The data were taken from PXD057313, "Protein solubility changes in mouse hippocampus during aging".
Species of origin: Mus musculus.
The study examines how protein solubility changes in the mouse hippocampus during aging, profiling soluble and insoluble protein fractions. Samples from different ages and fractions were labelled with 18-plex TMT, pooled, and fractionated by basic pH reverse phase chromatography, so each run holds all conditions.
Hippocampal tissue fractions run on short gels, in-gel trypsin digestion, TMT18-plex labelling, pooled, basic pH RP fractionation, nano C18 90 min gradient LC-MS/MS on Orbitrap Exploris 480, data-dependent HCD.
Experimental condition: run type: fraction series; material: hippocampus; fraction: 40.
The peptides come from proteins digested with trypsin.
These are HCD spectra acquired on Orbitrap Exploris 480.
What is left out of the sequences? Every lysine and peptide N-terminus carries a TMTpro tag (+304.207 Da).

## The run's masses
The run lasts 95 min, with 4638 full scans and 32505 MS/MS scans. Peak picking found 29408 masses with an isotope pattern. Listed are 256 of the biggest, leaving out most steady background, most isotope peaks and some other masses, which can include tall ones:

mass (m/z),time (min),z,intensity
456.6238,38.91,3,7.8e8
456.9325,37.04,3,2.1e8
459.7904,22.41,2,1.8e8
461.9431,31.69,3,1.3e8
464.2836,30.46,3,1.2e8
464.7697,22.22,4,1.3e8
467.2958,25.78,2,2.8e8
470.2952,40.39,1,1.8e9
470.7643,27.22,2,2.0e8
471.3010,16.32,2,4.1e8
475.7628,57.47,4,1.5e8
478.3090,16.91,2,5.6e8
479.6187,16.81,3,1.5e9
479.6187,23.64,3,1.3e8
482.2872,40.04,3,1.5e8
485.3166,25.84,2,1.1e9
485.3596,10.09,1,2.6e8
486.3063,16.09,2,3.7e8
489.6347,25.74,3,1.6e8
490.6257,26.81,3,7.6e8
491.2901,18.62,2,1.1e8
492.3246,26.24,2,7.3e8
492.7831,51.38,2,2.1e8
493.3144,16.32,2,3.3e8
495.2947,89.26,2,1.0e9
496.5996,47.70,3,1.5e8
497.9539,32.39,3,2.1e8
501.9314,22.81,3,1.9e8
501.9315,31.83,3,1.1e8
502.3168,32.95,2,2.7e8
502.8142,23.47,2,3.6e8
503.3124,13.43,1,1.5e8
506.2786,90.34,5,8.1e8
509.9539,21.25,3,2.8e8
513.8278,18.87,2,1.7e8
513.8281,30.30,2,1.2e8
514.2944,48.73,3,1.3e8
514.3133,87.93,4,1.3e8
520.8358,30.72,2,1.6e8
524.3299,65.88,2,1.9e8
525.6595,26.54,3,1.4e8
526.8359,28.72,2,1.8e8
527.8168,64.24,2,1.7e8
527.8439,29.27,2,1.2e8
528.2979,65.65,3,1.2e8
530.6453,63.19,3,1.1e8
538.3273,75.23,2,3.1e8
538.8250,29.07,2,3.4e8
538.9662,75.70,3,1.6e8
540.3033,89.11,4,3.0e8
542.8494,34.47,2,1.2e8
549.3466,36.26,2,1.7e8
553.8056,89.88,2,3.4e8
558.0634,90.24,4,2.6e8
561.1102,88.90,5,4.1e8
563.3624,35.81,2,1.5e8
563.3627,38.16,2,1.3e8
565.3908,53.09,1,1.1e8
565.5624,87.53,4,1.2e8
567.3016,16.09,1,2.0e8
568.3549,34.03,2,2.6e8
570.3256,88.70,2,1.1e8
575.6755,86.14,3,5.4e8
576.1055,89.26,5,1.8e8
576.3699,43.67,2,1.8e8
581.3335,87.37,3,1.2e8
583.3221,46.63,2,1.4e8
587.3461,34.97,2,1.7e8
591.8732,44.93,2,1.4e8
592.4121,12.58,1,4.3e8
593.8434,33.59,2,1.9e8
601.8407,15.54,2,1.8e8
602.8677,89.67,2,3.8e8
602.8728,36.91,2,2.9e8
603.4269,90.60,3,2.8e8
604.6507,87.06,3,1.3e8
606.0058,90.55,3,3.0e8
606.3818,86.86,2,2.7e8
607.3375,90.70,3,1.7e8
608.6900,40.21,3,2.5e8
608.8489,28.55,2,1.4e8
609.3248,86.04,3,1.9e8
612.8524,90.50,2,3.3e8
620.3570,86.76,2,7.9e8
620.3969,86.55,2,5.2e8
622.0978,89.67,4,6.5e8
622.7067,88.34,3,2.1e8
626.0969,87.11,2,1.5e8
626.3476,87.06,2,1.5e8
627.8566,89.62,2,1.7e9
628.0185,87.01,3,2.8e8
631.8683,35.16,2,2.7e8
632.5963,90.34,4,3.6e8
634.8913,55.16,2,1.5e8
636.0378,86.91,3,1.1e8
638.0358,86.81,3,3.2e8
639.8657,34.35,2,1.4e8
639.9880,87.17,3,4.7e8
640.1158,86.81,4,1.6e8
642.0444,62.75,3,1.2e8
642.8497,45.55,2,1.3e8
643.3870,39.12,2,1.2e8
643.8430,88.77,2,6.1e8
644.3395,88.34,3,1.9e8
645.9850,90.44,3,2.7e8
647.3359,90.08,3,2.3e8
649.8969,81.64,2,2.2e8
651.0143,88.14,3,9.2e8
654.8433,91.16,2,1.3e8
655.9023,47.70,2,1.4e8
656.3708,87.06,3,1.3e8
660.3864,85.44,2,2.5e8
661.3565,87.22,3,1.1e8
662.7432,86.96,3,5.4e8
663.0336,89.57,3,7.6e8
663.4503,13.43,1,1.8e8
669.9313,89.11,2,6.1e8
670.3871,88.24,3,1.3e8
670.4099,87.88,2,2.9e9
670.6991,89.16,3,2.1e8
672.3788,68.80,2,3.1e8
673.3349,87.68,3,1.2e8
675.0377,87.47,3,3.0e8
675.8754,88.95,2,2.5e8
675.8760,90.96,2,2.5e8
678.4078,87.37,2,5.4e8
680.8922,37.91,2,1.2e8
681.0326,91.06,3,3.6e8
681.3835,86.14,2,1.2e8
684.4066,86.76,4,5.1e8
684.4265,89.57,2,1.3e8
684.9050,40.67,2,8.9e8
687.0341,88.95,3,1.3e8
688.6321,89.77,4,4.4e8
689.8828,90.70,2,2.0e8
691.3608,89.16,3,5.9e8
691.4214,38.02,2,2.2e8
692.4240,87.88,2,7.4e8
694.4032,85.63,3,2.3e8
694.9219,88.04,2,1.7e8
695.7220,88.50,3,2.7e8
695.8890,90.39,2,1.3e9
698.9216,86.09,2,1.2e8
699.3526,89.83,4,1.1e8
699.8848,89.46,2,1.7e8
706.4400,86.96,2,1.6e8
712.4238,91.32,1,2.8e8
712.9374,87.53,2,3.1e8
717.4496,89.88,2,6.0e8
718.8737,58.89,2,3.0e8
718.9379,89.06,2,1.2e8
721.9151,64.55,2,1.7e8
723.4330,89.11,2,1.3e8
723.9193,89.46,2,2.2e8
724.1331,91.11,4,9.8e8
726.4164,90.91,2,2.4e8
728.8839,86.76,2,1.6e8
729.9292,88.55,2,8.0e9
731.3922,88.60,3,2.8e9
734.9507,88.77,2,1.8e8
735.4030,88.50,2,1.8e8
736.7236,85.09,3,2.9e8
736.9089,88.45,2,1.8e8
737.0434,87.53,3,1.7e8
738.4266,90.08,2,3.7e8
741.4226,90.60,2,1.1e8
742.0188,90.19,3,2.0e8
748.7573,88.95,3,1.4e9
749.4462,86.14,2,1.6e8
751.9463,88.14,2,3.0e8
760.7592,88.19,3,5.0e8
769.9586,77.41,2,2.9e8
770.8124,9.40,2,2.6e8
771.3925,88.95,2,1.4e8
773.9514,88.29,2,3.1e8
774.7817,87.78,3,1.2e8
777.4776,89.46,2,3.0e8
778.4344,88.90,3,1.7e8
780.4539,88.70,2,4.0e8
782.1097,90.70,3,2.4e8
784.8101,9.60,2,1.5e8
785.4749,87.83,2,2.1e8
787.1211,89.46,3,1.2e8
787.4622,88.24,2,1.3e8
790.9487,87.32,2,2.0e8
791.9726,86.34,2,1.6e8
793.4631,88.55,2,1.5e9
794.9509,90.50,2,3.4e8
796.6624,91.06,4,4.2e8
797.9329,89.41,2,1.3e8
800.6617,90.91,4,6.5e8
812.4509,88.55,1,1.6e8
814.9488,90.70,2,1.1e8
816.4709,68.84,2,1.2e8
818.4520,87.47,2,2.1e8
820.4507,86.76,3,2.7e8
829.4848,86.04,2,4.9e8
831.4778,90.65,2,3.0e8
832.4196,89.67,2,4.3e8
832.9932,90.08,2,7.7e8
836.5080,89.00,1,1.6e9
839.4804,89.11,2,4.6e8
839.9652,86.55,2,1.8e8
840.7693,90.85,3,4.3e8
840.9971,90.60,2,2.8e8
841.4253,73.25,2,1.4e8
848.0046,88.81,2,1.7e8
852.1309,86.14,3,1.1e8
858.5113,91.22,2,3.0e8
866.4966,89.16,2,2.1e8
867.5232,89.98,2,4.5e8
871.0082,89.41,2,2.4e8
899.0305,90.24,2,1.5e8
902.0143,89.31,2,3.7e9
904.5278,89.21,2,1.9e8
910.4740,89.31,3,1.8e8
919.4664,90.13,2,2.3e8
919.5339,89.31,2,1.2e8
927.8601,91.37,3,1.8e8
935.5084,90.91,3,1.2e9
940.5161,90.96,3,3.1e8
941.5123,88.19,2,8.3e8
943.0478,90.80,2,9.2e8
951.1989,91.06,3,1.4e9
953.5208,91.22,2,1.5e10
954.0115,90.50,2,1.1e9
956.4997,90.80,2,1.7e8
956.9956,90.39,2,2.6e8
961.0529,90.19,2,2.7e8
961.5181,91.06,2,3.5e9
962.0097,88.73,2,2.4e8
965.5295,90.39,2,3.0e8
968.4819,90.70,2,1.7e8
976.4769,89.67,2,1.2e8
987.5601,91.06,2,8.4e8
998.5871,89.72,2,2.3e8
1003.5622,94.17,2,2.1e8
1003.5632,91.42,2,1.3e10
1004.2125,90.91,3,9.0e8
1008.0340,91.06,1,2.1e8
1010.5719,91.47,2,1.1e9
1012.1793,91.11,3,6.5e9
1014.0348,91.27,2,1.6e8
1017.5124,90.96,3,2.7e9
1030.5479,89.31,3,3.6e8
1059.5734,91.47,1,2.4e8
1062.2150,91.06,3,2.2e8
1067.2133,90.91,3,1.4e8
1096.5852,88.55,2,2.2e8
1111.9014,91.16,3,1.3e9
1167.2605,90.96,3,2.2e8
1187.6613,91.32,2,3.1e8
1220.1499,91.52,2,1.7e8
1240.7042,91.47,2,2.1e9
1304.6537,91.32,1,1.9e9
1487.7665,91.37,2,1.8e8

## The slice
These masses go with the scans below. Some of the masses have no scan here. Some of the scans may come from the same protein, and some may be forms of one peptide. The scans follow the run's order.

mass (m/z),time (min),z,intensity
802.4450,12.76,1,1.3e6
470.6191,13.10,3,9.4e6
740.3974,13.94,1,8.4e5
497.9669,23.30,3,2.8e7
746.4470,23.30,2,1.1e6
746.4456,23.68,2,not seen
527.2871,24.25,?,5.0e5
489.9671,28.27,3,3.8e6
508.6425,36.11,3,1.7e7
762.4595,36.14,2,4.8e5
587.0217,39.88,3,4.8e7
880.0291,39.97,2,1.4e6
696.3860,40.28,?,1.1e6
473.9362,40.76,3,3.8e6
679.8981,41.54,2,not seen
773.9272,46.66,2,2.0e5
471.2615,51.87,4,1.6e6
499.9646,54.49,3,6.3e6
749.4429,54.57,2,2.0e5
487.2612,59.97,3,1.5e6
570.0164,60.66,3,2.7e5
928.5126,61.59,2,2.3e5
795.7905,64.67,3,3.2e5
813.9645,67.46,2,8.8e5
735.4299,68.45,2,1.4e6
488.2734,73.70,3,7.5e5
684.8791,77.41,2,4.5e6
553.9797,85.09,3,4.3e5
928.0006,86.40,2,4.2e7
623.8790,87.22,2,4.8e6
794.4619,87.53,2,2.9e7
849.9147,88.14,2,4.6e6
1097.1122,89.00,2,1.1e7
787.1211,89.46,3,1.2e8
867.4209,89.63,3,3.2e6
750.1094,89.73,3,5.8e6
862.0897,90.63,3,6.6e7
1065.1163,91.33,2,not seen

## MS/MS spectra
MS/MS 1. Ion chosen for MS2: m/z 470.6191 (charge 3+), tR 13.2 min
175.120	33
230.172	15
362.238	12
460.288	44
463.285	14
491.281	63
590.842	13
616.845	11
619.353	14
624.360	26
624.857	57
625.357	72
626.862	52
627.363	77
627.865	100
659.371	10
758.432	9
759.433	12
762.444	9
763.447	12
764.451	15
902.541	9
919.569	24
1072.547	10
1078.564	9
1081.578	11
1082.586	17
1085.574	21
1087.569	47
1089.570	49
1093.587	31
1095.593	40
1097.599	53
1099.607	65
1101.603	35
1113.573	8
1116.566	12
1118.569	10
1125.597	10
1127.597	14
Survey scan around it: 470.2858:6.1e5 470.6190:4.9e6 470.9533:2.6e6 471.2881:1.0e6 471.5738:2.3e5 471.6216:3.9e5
Putative IDs:
* GEPASGKR	60%
From: Vesicle-fusing ATPase (Nsf, P46460), if the peptide is right
Marked peaks:
y1: 175.120
y6: 919.569
y6²⁺: 460.288
b1: 362.238
b2: 491.281
b4: 659.371
y6-NH3: 902.541
a2: 463.285

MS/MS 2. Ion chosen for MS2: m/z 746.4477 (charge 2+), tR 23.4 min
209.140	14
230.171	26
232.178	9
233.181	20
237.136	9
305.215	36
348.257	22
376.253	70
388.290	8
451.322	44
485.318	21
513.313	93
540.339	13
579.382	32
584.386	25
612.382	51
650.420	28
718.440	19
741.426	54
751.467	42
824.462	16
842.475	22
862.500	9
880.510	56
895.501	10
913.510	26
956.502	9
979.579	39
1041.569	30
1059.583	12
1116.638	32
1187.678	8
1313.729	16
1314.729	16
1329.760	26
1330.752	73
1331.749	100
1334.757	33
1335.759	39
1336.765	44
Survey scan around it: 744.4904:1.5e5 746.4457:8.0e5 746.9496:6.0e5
Putative IDs:
* AHVETAQK	99%
From: Leucine-rich repeat-containing protein 57 (Lrrc57, Q9D1G5)
Marked peaks:
y1: 451.322
y2: 579.382
y3: 650.420
y4: 751.467
y5: 880.510
y6: 979.579
y7: 1116.638
b1: 376.253
b2: 513.313
b3: 612.382
b4: 741.426
b5: 842.475
b6: 913.510
b7: 1041.569
y5-H2O: 862.500
b5-H2O: 824.462
b6-H2O: 895.501
a1: 348.257
a2: 485.318
a3: 584.386
internal HV-CO: 209.140
internal HV: 237.136
intact tag: 305.215

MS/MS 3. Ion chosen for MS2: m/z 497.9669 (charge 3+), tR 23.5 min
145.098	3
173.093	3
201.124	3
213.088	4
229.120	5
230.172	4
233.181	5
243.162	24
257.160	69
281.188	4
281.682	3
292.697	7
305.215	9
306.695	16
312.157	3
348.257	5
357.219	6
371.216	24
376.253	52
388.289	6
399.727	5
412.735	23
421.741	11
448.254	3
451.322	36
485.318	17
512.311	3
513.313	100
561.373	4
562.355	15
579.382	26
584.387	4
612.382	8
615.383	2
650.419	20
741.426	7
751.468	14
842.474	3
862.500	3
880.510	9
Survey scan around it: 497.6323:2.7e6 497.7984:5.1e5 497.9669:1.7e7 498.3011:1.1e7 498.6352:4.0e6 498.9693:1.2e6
Same neutral mass as scan 2, at another charge and at about the same time. Shared peaks include that scan's b3, b4, b5, y1, y2, y3, y4 and y5.
Putative IDs:
* AHVETAQK	99%
From: Leucine-rich repeat-containing protein 57 (Lrrc57, Q9D1G5)
Marked peaks:
y1: 451.322
y2: 579.382
y3: 650.419
y4: 751.468
y5: 880.510
b1: 376.253
b2: 513.313
b2²⁺: 257.160
b3: 612.382
b3²⁺: 306.695
b4: 741.426
b4²⁺: 371.216
b5: 842.474
b5²⁺: 421.741
y2-H2O: 561.373
y2-NH3: 562.355
y2-NH3²⁺: 281.682
y5-H2O: 862.500
b5-H2O²⁺: 412.735
b6-H2O²⁺: 448.254
a1: 348.257
a2: 485.318
a3: 584.387
internal TA-CO: 145.098
internal TA: 173.093
internal VE-CO: 201.124
internal VE: 229.120
intact tag: 305.215

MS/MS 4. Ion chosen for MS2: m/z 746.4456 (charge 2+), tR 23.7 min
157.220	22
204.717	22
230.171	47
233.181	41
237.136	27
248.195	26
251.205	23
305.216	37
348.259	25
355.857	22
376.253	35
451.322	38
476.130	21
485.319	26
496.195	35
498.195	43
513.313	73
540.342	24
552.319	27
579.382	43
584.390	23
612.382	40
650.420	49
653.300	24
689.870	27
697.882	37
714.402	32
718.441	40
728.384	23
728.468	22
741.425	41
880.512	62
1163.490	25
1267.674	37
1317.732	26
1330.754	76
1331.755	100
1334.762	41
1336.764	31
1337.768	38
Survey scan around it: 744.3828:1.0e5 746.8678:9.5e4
The same neutral mass as scan 3, in a different charge state and at about the same time. Shared peaks include that scan's b1, b2, b3, b4, y1, y2, y3 and y5.
Putative IDs:
* AHVETAQK	99%
From: Leucine-rich repeat-containing protein 57 (Lrrc57, Q9D1G5)
Marked peaks:
y1: 451.322
y2: 579.382
y3: 650.420
y5: 880.512
b1: 376.253
b2: 513.313
b3: 612.382
b4: 741.425
a1: 348.259
a2: 485.319
a3: 584.390
intact tag: 305.216

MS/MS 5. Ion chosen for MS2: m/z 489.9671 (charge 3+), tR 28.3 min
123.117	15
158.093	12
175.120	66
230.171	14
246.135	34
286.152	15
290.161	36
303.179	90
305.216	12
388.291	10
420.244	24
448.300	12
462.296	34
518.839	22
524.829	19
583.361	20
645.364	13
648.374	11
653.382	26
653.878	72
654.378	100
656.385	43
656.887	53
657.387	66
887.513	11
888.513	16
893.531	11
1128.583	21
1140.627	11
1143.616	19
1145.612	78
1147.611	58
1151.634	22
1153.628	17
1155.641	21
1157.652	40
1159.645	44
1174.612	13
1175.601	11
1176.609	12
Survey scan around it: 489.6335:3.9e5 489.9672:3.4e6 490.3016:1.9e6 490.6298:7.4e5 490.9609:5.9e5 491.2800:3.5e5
Putative IDs:
* DKALEQR	99%
From: Microtubule-associated protein 1A (Map1a, Q9QYR6)
Marked peaks:
y1: 175.120
y2: 303.179
y6²⁺: 524.829
b1: 420.244
b3²⁺: 462.296
b4²⁺: 518.839
b5²⁺: 583.361
y1-NH3: 158.093
y2-NH3: 286.152
intact tag: 305.216

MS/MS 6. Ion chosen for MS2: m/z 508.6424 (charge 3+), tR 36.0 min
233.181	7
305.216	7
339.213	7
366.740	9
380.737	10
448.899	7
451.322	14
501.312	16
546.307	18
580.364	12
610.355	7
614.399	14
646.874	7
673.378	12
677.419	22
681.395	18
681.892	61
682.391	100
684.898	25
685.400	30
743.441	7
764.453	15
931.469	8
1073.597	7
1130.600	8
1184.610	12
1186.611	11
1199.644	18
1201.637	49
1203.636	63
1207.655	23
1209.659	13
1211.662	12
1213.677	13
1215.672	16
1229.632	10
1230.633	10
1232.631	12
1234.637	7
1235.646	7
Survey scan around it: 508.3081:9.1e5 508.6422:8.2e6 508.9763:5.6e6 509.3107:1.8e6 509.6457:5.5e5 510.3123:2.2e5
Putative IDs:
* GRIESPEK	99%
From: SLIT-ROBO Rho GTPase-activating protein 3 (Srgap3, Q812A2)
Marked peaks:
y1: 451.322
y2: 580.364
y3: 677.419
y3²⁺: 339.213
y4: 764.453
b4²⁺: 380.737
b7: 1073.597
b2-NH3: 501.312
b3-NH3: 614.399
b4-NH3: 743.441
intact tag: 305.216

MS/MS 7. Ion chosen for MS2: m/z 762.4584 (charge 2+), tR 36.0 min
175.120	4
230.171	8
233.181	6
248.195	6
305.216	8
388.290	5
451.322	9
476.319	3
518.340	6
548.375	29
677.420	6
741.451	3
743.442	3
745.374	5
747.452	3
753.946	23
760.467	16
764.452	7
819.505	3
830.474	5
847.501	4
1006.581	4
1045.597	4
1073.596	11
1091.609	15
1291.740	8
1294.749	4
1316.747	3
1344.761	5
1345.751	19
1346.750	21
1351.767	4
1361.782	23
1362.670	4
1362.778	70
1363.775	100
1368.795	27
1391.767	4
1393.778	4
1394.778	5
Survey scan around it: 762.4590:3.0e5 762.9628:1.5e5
The same neutral mass as scan 6, at another charge and at about the same time. Recurring here: scan 6's b7, y1, y3 and y4.
Putative IDs:
* GRIESPEK	95%
From: SLIT-ROBO Rho GTPase-activating protein 3 (Srgap3, Q812A2)
Marked peaks:
y1: 451.322
y3: 677.420
y4: 764.452
y6: 1006.581
b2: 518.340
b4: 760.467
b5: 847.501
b7: 1073.596
b4-NH3: 743.442
b5-NH3: 830.474
a5: 819.505
a7: 1045.597
precursor-NH3²⁺: 753.946
intact tag: 305.216

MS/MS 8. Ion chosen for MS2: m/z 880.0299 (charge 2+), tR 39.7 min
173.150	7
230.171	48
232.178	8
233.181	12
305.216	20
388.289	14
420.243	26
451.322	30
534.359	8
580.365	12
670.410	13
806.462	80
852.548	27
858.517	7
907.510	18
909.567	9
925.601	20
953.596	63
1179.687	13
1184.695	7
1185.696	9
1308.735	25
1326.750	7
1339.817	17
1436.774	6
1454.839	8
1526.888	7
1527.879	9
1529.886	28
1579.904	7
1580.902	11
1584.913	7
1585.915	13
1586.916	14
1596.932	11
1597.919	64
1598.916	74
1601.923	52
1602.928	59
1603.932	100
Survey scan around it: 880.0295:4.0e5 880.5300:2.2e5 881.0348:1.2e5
Putative IDs:
* DKTPEEK	95%
From: Microtubule-associated protein 1A (Map1a, Q9QYR6)
Marked peaks:
y1: 451.322
y2: 580.365
y4: 806.462
y5: 907.510
y6: 1339.817
y6²⁺: 670.410
b1: 420.243
b2: 852.548
b3: 953.596
b5: 1179.687
b6: 1308.735
a3: 925.601
intact tag: 305.216

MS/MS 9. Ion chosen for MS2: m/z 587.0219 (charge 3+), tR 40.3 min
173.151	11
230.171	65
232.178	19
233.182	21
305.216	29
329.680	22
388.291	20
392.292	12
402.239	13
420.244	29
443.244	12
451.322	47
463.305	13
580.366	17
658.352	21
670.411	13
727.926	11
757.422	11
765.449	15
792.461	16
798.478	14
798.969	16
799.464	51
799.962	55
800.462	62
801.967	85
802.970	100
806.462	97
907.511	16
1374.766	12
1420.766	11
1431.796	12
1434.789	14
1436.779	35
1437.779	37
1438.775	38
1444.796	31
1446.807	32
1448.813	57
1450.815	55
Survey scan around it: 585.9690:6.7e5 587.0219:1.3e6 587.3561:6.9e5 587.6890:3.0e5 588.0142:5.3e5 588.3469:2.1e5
Same neutral mass as scan 8, in a different charge state. Shared peaks include that scan's b1, y1, y2, y4, y5 and y6²⁺.
Putative IDs:
* DKTPEEK	99%
From: Microtubule-associated protein 1A (Map1a, Q9QYR6)
Marked peaks:
y1: 451.322
y2: 580.366
y4: 806.462
y5: 907.511
y6²⁺: 670.411
b1: 420.244
intact tag: 305.216

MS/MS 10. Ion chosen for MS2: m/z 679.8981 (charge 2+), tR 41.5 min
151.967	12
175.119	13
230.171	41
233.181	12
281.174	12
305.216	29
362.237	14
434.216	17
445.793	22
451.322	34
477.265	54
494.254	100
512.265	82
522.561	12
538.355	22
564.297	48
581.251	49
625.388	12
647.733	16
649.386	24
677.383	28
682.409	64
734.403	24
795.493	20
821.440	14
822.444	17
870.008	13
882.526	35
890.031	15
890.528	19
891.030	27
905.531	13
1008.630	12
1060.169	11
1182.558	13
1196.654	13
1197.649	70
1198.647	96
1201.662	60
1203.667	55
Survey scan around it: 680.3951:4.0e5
Putative IDs:
* GDSIGSSK	99%
From: R3H domain-containing protein 2 (R3hdm2, Q80TM6)
Marked peaks:
y1: 451.322
y2: 538.355
y3: 625.388
y4: 682.409
y5: 795.493
y6: 882.526
b1: 362.237
b2: 477.265
b3: 564.297
b4: 677.383
b5: 734.403
b6: 821.440
a4: 649.386
intact tag: 305.216

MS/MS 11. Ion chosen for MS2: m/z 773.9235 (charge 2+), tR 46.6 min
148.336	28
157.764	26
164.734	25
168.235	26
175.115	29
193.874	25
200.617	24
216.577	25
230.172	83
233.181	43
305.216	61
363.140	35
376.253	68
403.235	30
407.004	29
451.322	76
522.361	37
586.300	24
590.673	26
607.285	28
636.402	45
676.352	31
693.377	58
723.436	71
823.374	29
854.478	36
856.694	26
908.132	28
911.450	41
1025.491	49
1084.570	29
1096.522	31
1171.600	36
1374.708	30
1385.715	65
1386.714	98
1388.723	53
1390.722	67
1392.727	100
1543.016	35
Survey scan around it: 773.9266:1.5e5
Putative IDs:
* ASTEMSNAK	99%
From: Biorientation of chromosomes in cell division protein 1-like 1 (Bod1l, E9Q6J5)
Marked peaks:
y1: 451.322
y2: 522.361
y3: 636.402
y4: 723.436
y5: 854.478
y7: 1084.570
y8: 1171.600
y8²⁺: 586.300
b1: 376.253
b4: 693.377
b6: 911.450
b7: 1025.491
b8: 1096.522
intact tag: 305.216

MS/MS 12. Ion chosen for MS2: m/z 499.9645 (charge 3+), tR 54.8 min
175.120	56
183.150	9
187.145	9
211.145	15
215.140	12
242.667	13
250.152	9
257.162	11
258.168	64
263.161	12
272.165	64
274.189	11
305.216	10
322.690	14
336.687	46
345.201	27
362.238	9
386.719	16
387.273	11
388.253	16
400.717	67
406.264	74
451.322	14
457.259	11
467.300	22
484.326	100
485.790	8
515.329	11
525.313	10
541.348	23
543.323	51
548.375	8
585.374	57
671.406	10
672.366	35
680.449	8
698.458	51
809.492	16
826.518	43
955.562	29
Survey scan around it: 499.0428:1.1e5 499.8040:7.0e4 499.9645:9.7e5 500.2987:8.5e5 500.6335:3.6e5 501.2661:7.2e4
Putative IDs:
* THEQLTPLVR	99%
From: Apolipoprotein A-II (Apoa2, P09813)
Marked peaks:
y1: 175.120
y2: 274.189
y3: 387.273
y4: 484.326
y4²⁺: 242.667
y5: 585.374
y6: 698.458
y7: 826.518
y8: 955.562
b1: 406.264
b2: 543.323
b2²⁺: 272.165
b3: 672.366
b3²⁺: 336.687
b4²⁺: 400.717
b5²⁺: 457.259
y2-NH3: 257.162
y4-NH3: 467.300
y6-H2O: 680.449
y7-NH3: 809.492
b2-H2O: 525.313
b2-H2O²⁺: 263.161
a2: 515.329
internal PL-CO: 183.150
internal LT-CO: 187.145
internal PL: 211.145
internal LT: 215.140
intact tag: 305.216

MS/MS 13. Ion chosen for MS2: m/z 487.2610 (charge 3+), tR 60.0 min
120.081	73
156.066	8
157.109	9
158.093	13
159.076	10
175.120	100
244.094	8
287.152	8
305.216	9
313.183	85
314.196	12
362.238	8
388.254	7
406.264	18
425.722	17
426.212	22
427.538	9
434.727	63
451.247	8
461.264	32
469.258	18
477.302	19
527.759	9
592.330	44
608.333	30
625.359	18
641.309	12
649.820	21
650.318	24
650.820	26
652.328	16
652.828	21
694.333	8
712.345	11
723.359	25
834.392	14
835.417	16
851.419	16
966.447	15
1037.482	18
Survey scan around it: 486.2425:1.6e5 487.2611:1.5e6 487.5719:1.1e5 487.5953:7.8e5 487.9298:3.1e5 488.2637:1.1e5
Putative IDs:
* TADQDFFRR	99%
From: Microtubule-associated protein 1A (Map1a, Q9QYR6)
Marked peaks:
y1: 175.120
y4: 625.359
y4²⁺: 313.183
y6²⁺: 434.727
y8²⁺: 527.759
b1: 406.264
b2: 477.302
b3: 592.330
b5: 835.417
y1-H2O: 157.109
y1-NH3: 158.093
y2-NH3: 314.196
y3-NH3: 461.264
y4-NH3: 608.333
y5-NH3: 723.359
y6-NH3: 851.419
y6-H2O²⁺: 425.722
y6-NH3²⁺: 426.212
y7-NH3: 966.447
y8-NH3: 1037.482
internal DQ: 244.094
internal FFR: 451.247
immonium F: 120.081
intact tag: 305.216

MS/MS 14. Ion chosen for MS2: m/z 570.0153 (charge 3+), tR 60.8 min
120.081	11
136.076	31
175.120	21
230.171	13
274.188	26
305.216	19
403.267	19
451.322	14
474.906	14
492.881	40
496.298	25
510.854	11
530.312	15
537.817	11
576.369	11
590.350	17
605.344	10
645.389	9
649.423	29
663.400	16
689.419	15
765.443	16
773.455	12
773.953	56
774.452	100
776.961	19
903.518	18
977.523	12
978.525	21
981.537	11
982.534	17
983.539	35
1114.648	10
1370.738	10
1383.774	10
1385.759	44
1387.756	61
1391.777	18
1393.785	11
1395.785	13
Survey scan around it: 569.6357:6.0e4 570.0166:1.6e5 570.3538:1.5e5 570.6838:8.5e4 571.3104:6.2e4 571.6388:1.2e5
Putative IDs:
* EGVVVDRPTK	90%
From: 28S rRNA (uridine-N(3))-methyltransferase (Spout1, Q3UHX9)
Marked peaks:
y1: 451.322
y3: 649.423
y4²⁺: 403.267
b3: 590.350
b4: 689.419
b6: 903.518
b7²⁺: 530.312
intact tag: 305.216

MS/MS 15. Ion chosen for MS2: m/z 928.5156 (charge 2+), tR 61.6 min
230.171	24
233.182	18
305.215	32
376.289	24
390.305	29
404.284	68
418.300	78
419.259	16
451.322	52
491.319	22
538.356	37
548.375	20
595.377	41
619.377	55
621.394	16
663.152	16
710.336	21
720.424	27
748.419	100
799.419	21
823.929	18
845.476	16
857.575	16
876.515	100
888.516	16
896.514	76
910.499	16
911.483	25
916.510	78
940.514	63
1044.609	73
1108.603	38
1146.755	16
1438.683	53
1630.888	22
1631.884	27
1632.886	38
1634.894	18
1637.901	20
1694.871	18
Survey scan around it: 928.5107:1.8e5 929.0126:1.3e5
Putative IDs:
* VSGAEPAPGTM(+15.99)SK	98%
From: Isoform 3 of Interleukin-1 receptor accessory protein (Il1rap, Q61730-3) (or a close relative)
Marked peaks:
y1: 451.322
y2: 538.356
y6: 940.514
y8: 1108.603
b1: 404.284
b2: 491.319
b4: 619.377
b5: 748.419
b6: 845.476
b7: 916.510
y3-CH4SO: 621.394
y6-CH4SO: 876.515
y8-CH4SO: 1044.609
a1: 376.289
a5: 720.424
a7: 888.516
precursor-CH4SO²⁺: 896.514
intact tag: 305.215

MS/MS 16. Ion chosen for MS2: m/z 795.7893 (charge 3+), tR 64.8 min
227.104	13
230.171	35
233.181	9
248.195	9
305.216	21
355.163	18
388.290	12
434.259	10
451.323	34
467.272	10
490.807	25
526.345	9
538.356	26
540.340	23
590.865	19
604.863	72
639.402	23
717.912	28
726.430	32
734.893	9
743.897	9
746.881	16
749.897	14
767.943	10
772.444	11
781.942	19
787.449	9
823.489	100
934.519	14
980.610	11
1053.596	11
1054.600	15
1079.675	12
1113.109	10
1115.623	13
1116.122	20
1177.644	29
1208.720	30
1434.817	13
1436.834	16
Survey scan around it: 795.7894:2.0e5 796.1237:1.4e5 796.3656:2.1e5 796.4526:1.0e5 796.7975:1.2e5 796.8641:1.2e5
Putative IDs:
* EKNVEPEQPSTSK	99%
From: Cell death regulator Aven (Aven, Q9D9K3)
Marked peaks:
y1: 451.323
y2: 538.356
y3: 639.402
y4: 726.430
y5: 823.489
y8: 1177.644
b1: 434.259
b3: 980.610
b3²⁺: 490.807
b4: 1079.675
b4²⁺: 540.340
b5: 1208.720
b5²⁺: 604.863
b7: 1434.817
b7²⁺: 717.912
b8²⁺: 781.942
y6-NH3: 934.519
y6-H2O²⁺: 467.272
internal EP: 227.104
internal PEQ: 355.163
intact tag: 305.216

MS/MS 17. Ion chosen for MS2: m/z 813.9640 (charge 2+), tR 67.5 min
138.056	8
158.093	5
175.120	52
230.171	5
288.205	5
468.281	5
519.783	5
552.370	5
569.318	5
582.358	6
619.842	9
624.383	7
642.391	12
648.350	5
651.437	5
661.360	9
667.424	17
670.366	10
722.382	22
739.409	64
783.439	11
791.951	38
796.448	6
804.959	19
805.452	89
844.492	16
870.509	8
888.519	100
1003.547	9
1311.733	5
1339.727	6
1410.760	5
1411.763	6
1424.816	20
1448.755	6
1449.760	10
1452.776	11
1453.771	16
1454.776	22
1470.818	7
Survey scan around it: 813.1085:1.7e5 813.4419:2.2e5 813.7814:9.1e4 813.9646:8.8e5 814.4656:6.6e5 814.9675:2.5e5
Putative IDs:
* YRDPTTVTTLR	99%
From: Serine/threonine-protein phosphatase 2A 55 kDa regulatory subunit B alpha isoform (Ppp2r2a, Q6P1F6)
Marked peaks:
y1: 175.120
y2: 288.205
y8: 888.519
y9: 1003.547
b1: 468.281
b2: 624.383
b3: 739.409
b6²⁺: 519.783
b7²⁺: 569.318
b8²⁺: 619.842
b9: 1339.727
b9²⁺: 670.366
y1-NH3: 158.093
y8-H2O: 870.509
b3-NH3: 722.382
b9-H2O²⁺: 661.360
a9: 1311.733
precursor-H2O²⁺: 804.959
precursor-NH3²⁺: 805.452

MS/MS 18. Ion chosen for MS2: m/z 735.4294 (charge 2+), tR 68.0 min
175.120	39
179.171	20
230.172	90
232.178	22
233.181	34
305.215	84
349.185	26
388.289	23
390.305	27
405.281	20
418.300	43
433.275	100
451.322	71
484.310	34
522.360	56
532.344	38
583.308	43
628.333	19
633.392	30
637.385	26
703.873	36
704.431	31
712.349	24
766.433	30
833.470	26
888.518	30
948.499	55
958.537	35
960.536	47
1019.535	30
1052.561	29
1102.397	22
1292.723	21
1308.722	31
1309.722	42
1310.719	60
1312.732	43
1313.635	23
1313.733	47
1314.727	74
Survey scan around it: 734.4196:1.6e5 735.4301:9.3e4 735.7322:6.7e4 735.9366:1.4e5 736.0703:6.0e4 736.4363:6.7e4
Putative IDs:
* LNTAEDAK	99%
From: Ran GTPase-activating protein 1 (Rangap1, P46061)
Marked peaks:
y1: 451.322
y2: 522.360
y3: 637.385
y4: 766.433
y7: 1052.561
b1: 418.300
b2: 532.344
b3: 633.392
b4: 704.431
b5: 833.470
b6: 948.499
b7: 1019.535
a1: 390.305
intact tag: 305.215

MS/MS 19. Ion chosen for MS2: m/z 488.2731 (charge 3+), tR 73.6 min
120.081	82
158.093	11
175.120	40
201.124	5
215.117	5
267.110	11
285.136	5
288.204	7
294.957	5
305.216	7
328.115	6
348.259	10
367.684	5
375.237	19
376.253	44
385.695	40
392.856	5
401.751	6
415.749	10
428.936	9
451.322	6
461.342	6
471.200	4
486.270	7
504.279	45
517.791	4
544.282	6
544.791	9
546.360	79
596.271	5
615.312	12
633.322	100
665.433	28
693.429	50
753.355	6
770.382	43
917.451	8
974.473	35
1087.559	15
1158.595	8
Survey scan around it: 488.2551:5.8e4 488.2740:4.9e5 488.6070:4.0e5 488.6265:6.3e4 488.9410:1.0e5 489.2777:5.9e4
Putative IDs:
* AIGFHEESLR	99%
From: Rhophilin-2 (Rhpn2, Q8BWR8)
Marked peaks:
y1: 175.120
y2: 288.204
y3: 375.237
y4: 504.279
y5: 633.322
y6: 770.382
y6²⁺: 385.695
y7: 917.451
y8: 974.473
y9: 1087.559
y9²⁺: 544.282
b1: 376.253
b3: 546.360
b4: 693.429
b5²⁺: 415.749
b7²⁺: 544.791
y1-NH3: 158.093
y4-H2O: 486.270
y5-H2O: 615.312
y6-NH3: 753.355
a1: 348.259
a2: 461.342
a4: 665.433
internal SL: 201.124
internal HE: 267.110
internal FH: 285.136
internal GFHE: 471.200
immonium F: 120.081
intact tag: 305.216

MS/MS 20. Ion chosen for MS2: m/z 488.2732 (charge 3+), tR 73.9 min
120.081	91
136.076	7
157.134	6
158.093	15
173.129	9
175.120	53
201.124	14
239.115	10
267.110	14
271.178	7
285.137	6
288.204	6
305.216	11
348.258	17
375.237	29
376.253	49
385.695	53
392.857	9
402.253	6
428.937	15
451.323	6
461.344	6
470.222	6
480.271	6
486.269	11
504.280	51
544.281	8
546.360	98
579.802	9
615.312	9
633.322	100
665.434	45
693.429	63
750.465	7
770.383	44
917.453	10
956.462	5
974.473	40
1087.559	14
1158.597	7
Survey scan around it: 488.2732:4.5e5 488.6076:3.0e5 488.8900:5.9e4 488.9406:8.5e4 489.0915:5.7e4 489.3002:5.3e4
The same precursor as scan 19 and at about the same time. Recurring here: that scan's y4, y5, y6, y6²⁺, y7, y8, y9 and y9²⁺.
Putative IDs:
* AIGFHEESLR	99%
From: Rhophilin-2 (Rhpn2, Q8BWR8)
Marked peaks:
y1: 175.120
y2: 288.204
y3: 375.237
y4: 504.280
y5: 633.322
y6: 770.383
y6²⁺: 385.695
y7: 917.453
y8: 974.473
y9: 1087.559
y9²⁺: 544.281
b1: 376.253
b3: 546.360
b4: 693.429
b6²⁺: 480.271
y1-NH3: 158.093
y2-NH3: 271.178
y4-H2O: 486.269
y5-H2O: 615.312
y8-H2O: 956.462
a1: 348.258
a2: 461.344
a4: 665.434
internal SL-CO: 173.129
internal SL: 201.124
internal HE-CO: 239.115
internal HE: 267.110
internal FH: 285.137
immonium F: 120.081
intact tag: 305.216

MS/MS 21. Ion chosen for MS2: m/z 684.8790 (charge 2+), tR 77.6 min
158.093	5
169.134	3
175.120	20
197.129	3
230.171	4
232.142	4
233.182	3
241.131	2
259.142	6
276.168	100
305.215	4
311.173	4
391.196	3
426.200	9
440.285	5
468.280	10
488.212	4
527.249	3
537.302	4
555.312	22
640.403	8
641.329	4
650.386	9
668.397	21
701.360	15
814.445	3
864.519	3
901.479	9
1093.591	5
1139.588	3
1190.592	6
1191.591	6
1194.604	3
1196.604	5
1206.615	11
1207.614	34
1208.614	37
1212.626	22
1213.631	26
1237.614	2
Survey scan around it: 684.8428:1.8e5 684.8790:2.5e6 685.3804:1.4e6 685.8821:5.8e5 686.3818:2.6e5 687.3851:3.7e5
Putative IDs:
* YSIPVNDTR	99%
From: Cyclin-G-associated kinase (Gak, Q99KY4)
Marked peaks:
y1: 175.120
y2: 276.168
y3: 391.196
y6: 701.360
y7: 814.445
y8: 901.479
b1: 468.280
b2: 555.312
b3: 668.397
b5: 864.519
b7: 1093.591
y1-NH3: 158.093
y2-NH3: 259.142
y4-NH3: 488.212
b2-H2O: 537.302
b3-H2O: 650.386
a1: 440.285
a3: 640.403
internal PV-CO: 169.134
internal PV: 197.129
internal PVN: 311.173
internal PVND: 426.200
internal PVNDT: 527.249
intact tag: 305.215

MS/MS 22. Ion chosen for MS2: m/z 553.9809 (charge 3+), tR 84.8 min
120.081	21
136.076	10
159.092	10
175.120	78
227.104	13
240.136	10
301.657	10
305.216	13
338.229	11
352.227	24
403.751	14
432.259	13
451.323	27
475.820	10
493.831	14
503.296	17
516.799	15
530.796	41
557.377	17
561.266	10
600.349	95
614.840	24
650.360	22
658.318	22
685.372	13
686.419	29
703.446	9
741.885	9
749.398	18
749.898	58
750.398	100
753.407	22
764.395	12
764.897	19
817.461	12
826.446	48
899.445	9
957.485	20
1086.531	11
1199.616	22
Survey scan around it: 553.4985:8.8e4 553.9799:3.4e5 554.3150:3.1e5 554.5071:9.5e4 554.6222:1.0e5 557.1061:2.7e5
Putative IDs:
* RLEMPEPAASVR	99%
From: Nuclear protein MDM1 (Mdm1, Q9D067)
Marked peaks:
y1: 175.120
y4: 432.259
y5: 503.296
y6: 600.349
y8: 826.446
y9: 957.485
y10: 1086.531
y11: 1199.616
b3: 703.446
b3²⁺: 352.227
b6²⁺: 530.796
b8²⁺: 614.840
b9²⁺: 650.360
b2-NH3: 557.377
b3-NH3: 686.419
b4-NH3: 817.461
internal PE: 227.104
internal PAA: 240.136
intact tag: 305.216

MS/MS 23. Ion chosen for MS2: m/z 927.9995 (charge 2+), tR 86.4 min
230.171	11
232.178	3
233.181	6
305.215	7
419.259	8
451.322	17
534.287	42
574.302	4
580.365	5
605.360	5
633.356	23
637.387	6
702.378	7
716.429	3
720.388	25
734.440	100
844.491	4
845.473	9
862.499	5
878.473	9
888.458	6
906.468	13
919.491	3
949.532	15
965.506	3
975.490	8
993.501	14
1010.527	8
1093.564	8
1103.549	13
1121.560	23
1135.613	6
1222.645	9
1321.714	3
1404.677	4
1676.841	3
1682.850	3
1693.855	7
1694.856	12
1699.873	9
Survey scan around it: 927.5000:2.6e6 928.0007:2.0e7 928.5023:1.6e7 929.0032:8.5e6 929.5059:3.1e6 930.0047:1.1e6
Putative IDs:
* NDVSWSQPGEK	99%
From: Phosphatidylinositol-binding clathrin assembly protein (Picalm, Q7M6Y3)
Marked peaks:
y1: 451.322
y2: 580.365
y3: 637.387
y4: 734.440
y5: 862.499
y6: 949.532
y7: 1135.613
y8: 1222.645
y9: 1321.714
b1: 419.259
b2: 534.287
b3: 633.356
b4: 720.388
b5: 906.468
b6: 993.501
b7: 1121.560
b10: 1404.677
y4-H2O: 716.429
y5-H2O: 844.491
y5-NH3: 845.473
b4-H2O: 702.378
b5-H2O: 888.458
b6-H2O: 975.490
b7-H2O: 1103.549
a3: 605.360
a5: 878.473
a6: 965.506
a7: 1093.564
precursor-NH3²⁺: 919.491
intact tag: 305.215

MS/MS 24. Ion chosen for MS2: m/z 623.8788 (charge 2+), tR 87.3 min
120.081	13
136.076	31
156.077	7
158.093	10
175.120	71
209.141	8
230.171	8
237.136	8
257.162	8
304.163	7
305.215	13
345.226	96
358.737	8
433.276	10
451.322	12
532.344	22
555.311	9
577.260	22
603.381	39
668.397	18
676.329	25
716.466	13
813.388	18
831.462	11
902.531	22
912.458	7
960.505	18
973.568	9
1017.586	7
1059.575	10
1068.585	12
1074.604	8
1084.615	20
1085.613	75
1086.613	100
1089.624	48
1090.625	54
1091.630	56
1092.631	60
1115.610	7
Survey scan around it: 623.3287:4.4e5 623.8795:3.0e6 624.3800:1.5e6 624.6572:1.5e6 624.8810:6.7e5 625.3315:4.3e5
Putative IDs:
* GAVAIADAVR	99%
From: Ran GTPase-activating protein 1 (Rangap1, P46061)
Marked peaks:
y1: 175.120
y3: 345.226
b2: 433.276
b3: 532.344
b4: 603.381
b5: 716.466
b7: 902.531
b8: 973.568
y1-NH3: 158.093
y2-NH3: 257.162
intact tag: 305.215

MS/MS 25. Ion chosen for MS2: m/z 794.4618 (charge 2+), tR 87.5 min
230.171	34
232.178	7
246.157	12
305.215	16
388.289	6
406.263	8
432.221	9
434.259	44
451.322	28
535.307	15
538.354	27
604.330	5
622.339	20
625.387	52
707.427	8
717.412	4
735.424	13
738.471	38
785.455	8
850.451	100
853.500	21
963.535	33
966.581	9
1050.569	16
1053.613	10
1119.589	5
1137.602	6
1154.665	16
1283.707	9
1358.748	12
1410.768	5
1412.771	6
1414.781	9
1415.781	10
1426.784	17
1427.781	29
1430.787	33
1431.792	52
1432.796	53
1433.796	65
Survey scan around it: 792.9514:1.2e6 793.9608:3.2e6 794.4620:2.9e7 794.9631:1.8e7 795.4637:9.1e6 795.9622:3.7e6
Putative IDs:
* ETSLDISSK	99%
From: Microtubule-associated protein 1A (Map1a, Q9QYR6)
Marked peaks:
y1: 451.322
y2: 538.354
y3: 625.387
y4: 738.471
y5: 853.500
y6: 966.581
y7: 1053.613
y8: 1154.665
b1: 434.259
b2: 535.307
b3: 622.339
b4: 735.424
b5: 850.451
b6: 963.535
b7: 1050.569
b8: 1137.602
b3-H2O: 604.330
b4-H2O: 717.412
b8-H2O: 1119.589
a1: 406.263
a4: 707.427
precursor-H2O²⁺: 785.455
intact tag: 305.215

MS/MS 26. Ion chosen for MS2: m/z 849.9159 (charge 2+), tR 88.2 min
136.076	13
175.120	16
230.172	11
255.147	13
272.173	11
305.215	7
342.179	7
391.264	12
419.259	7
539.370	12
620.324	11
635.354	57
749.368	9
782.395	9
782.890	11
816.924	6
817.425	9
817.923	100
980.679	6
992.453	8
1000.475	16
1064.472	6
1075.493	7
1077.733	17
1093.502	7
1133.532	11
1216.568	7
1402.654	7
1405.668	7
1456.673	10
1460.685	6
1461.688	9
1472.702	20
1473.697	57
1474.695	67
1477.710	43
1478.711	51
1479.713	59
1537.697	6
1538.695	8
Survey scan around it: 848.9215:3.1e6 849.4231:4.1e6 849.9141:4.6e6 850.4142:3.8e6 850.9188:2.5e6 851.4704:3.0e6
Putative IDs:
* NM(+15.99)GYYDYISPR	99%
From: 2-oxoglutarate dehydrogenase-like, mitochondrial (Ogdhl, E9Q7L0)
Marked peaks:
y1: 175.120
y2: 272.173
y5: 635.354
y9: 1133.532
b1: 419.259
b6: 1064.472
y2-NH3: 255.147
y3-NH3: 342.179
y10-CH4SO: 1216.568
b6-CH4SO: 1000.475
a1: 391.264
immonium Y: 136.076
intact tag: 305.215

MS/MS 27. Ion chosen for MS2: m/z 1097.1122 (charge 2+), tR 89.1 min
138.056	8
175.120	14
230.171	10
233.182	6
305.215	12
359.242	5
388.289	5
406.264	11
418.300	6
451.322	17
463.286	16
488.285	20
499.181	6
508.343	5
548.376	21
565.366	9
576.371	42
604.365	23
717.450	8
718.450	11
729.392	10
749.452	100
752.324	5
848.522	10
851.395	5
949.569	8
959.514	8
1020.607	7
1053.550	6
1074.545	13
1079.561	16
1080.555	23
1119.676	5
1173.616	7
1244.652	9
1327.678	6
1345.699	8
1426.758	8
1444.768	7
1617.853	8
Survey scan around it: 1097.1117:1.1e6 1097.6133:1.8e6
Putative IDs:
* TGLPGNDDVATVPSGGK	99%
From: Teneurin-2 (Tenm2, Q9WTS5)
Marked peaks:
y1: 451.322
y2: 508.343
y3: 565.366
y5: 749.452
y6: 848.522
y7: 949.569
y8: 1020.607
y9: 1119.676
y14: 1617.853
b1: 406.264
b2: 463.286
b3: 576.371
b7: 959.514
b8: 1074.545
b9: 1173.616
b10: 1244.652
b11: 1345.699
b12: 1444.768
b11-H2O: 1327.678
b12-H2O: 1426.758
a3: 548.376
internal PGNDD: 499.181
intact tag: 305.215

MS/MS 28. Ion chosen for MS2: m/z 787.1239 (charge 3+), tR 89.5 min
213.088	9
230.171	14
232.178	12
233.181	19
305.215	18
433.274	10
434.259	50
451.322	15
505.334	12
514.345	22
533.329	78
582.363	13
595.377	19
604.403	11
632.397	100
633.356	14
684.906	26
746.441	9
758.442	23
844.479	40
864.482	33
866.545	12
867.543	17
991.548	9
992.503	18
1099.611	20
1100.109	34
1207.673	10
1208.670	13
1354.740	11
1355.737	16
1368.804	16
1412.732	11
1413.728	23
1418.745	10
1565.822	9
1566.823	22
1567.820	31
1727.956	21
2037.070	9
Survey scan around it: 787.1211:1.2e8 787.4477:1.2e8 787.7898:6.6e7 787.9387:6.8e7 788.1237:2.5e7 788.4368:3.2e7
Putative IDs:
* EVVPDFPEDKGSK	90%
From: Microtubule-associated protein 1A (Map1a, Q9QYR6)
Marked peaks:
y1: 451.322
y3: 595.377
y4²⁺: 514.345
y7: 1368.804
y7²⁺: 684.906
y8²⁺: 758.442
y10: 1727.956
y10²⁺: 864.482
b1: 434.259
b2: 533.329
b3: 632.397
b5: 844.479
b6: 991.548
a2: 505.334
a3: 604.403
internal PD: 213.088
intact tag: 305.215

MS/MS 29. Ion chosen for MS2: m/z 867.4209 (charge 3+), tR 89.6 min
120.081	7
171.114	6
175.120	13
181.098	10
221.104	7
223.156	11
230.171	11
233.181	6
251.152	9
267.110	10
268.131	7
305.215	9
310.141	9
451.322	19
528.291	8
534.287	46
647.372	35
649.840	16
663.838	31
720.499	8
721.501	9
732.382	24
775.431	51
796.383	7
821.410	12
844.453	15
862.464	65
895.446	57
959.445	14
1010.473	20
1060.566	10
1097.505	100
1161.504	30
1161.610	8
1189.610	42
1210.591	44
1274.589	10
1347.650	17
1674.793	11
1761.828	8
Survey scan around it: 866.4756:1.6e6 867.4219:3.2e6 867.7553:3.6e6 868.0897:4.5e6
Putative IDs:
* NDLQSPTEHISDYGFGGVM(+15.99)GR	99%
From: SLIT-ROBO Rho GTPase-activating protein 3 (Srgap3, Q812A2)
Marked peaks:
y1: 175.120
y8: 796.383
y9: 959.445
y11: 1161.504
y12: 1274.589
b2: 534.287
b3: 647.372
b4: 775.431
b5: 862.464
b7: 1060.566
b8: 1189.610
b9²⁺: 663.838
b12²⁺: 821.410
y6-CH4SO: 528.291
y8-CH4SO: 732.382
y9-CH4SO: 895.446
y10-CH4SO: 1010.473
y11-CH4SO: 1097.505
y12-CH4SO: 1210.591
y13-CH4SO: 1347.650
y16-CH4SO: 1674.793
y17-CH4SO: 1761.828
b5-H2O: 844.453
a8: 1161.610
internal HI-CO: 223.156
internal HI: 251.152
internal EH: 267.110
immonium F: 120.081
intact tag: 305.215

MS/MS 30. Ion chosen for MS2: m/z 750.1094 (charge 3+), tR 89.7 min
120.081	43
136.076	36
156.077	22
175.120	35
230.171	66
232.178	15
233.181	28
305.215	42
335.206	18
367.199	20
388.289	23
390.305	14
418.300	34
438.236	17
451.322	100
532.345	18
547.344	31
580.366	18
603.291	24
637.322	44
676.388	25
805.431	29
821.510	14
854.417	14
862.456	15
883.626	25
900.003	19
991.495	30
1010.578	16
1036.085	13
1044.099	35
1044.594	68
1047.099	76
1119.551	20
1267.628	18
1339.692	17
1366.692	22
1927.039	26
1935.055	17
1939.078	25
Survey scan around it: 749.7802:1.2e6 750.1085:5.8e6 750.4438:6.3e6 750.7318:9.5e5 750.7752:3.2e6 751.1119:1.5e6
Putative IDs:
* LEEEGEQFVKK	99%
From: Sterol carrier protein 2 (Scp2, P32020)
Marked peaks:
y1: 451.322
y2: 883.626
b1: 418.300
b2: 547.344
b3: 676.388
b4: 805.431
b5: 862.456
b6: 991.495
b7: 1119.551
a1: 390.305
immonium F: 120.081
intact tag: 305.215

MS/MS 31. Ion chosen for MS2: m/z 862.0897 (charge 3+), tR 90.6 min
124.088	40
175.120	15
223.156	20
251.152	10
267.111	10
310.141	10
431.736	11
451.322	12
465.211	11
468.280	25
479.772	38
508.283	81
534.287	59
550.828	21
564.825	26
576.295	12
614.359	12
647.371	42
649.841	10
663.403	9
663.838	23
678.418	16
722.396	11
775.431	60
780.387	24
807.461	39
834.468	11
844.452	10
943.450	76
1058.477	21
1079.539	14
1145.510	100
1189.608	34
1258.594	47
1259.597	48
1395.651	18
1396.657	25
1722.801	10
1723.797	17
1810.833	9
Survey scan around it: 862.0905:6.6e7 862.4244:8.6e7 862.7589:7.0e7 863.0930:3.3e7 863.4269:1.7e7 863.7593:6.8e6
Against scan 29, this peptide measures about 15.99 Da lighter. The peaks in common include that scan's b2, b3, b4, b8, b9²⁺ and y1. Shifted by that mass: scan 29's y8 to 780.387, y9 to 943.450, y11 to 1145.510, y12 to 1258.594.
Putative IDs:
* NDLQSPTEHISDYGFGGVMGR	99%
From: SLIT-ROBO Rho GTPase-activating protein 3 (Srgap3, Q812A2)
Marked peaks:
y1: 175.120
y6: 576.295
y8: 780.387
y9: 943.450
y10: 1058.477
y11: 1145.510
y12: 1258.594
y13: 1395.651
y16: 1722.801
b2: 534.287
b3: 647.371
b4: 775.431
b8: 1189.608
b9²⁺: 663.838
b5-H2O: 844.452
internal HI-CO: 223.156
internal HI: 251.152
internal EH: 267.111
internal PTEH: 465.211
y12 M+1: 1259.597
y13 M+1: 1396.657
y16 M+1: 1723.797

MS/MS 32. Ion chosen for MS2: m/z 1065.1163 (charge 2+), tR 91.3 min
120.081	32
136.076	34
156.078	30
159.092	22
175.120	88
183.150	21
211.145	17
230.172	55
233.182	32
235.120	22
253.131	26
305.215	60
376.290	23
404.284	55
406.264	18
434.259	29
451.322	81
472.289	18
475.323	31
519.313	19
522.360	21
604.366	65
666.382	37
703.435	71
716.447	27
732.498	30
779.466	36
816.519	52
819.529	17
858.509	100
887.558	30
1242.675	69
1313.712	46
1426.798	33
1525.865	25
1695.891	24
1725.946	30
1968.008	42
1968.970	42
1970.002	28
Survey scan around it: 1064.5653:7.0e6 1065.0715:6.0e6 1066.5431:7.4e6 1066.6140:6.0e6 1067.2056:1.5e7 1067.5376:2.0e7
Putative IDs:
* VAEVIAPTADGTAVELIR	90%
From: RIMS-binding protein 2 (Rimbp2, Q80U40)
Marked peaks:
y1: 175.120
y8: 858.509
y12: 1242.675
y13: 1313.712
y14: 1426.798
y15: 1525.865
y17: 1725.946
b1: 404.284
b2: 475.323
b3: 604.366
b4: 703.435
b5: 816.519
b6: 887.558
a1: 376.290
intact tag: 305.215

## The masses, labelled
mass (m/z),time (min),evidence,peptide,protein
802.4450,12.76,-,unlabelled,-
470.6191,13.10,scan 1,GEPASGKR (uncertain),"Nsf, if the peptide is right"
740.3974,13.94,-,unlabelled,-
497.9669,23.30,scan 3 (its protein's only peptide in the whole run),AHVETAQK,Lrrc57 (rests on one peptide)
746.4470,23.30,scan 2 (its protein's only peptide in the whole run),AHVETAQK,Lrrc57 (rests on one peptide)
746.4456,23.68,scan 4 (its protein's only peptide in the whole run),AHVETAQK,Lrrc57 (rests on one peptide)
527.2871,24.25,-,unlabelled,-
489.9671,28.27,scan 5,DKALEQR,Map1a
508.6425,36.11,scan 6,GRIESPEK,Srgap3
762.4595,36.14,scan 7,GRIESPEK,Srgap3
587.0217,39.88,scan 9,DKTPEEK,Map1a
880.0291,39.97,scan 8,DKTPEEK,Map1a
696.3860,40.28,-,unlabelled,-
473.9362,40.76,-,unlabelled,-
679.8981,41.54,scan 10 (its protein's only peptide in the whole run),GDSIGSSK,R3hdm2 (rests on one peptide)
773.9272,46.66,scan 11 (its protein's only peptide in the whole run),ASTEMSNAK,Bod1l (rests on one peptide)
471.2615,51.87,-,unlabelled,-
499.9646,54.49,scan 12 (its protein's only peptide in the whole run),THEQLTPLVR,Apoa2 (rests on one peptide)
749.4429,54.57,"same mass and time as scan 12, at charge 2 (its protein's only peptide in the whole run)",THEQLTPLVR,Apoa2 (rests on one peptide)
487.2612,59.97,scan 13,TADQDFFRR,Map1a
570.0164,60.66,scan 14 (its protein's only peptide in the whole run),EGVVVDRPTK,Spout1 (rests on one peptide)
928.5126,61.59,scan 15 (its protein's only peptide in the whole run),VSGAEPAPGTM(+15.99)SK,Il1rap (or a close relative) (rests on one peptide)
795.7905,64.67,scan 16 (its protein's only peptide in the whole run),EKNVEPEQPSTSK,Aven (rests on one peptide)
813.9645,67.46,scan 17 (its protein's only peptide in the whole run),YRDPTTVTTLR,Ppp2r2a (rests on one peptide)
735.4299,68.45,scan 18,LNTAEDAK,Rangap1
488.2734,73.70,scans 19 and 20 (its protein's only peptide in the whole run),AIGFHEESLR,Rhpn2 (rests on one peptide)
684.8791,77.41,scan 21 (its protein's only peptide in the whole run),YSIPVNDTR,Gak (rests on one peptide)
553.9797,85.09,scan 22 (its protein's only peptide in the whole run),RLEMPEPAASVR,Mdm1 (rests on one peptide)
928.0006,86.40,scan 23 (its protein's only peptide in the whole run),NDVSWSQPGEK,Picalm (rests on one peptide)
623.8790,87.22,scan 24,GAVAIADAVR,Rangap1
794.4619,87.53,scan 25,ETSLDISSK,Map1a
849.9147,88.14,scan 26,NM(+15.99)GYYDYISPR,Ogdhl
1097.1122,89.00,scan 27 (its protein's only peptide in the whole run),TGLPGNDDVATVPSGGK,Tenm2 (rests on one peptide)
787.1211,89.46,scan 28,EVVPDFPEDKGSK,Map1a
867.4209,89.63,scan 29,NDLQSPTEHISDYGFGGVM(+15.99)GR,Srgap3
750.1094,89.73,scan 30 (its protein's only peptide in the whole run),LEEEGEQFVKK,Scp2 (rests on one peptide)
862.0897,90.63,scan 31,NDLQSPTEHISDYGFGGVMGR,Srgap3
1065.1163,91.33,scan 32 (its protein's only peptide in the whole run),VAEVIAPTADGTAVELIR,Rimbp2 (rests on one peptide)

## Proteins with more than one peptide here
- Scans 5, 8, 9, 13, 25 and 28: 5 peptides of Microtubule-associated protein 1A (Map1a, Q9QYR6). These scans cover residues 593-605, 1194-1202, 1431-1437, 1470-1476 and 2679-2687 of its 2776 residues.
- Scans 6, 7, 29 and 31: 2 peptides of SLIT-ROBO Rho GTPase-activating protein 3 (Srgap3, Q812A2). These scans cover residues 833-853 and 904-911 of its 1099 residues.
- Scans 18 and 24: 2 peptides of Ran GTPase-activating protein 1 (Rangap1, P46061). These scans cover residues 32-39 and 280-289 of its 589 residues.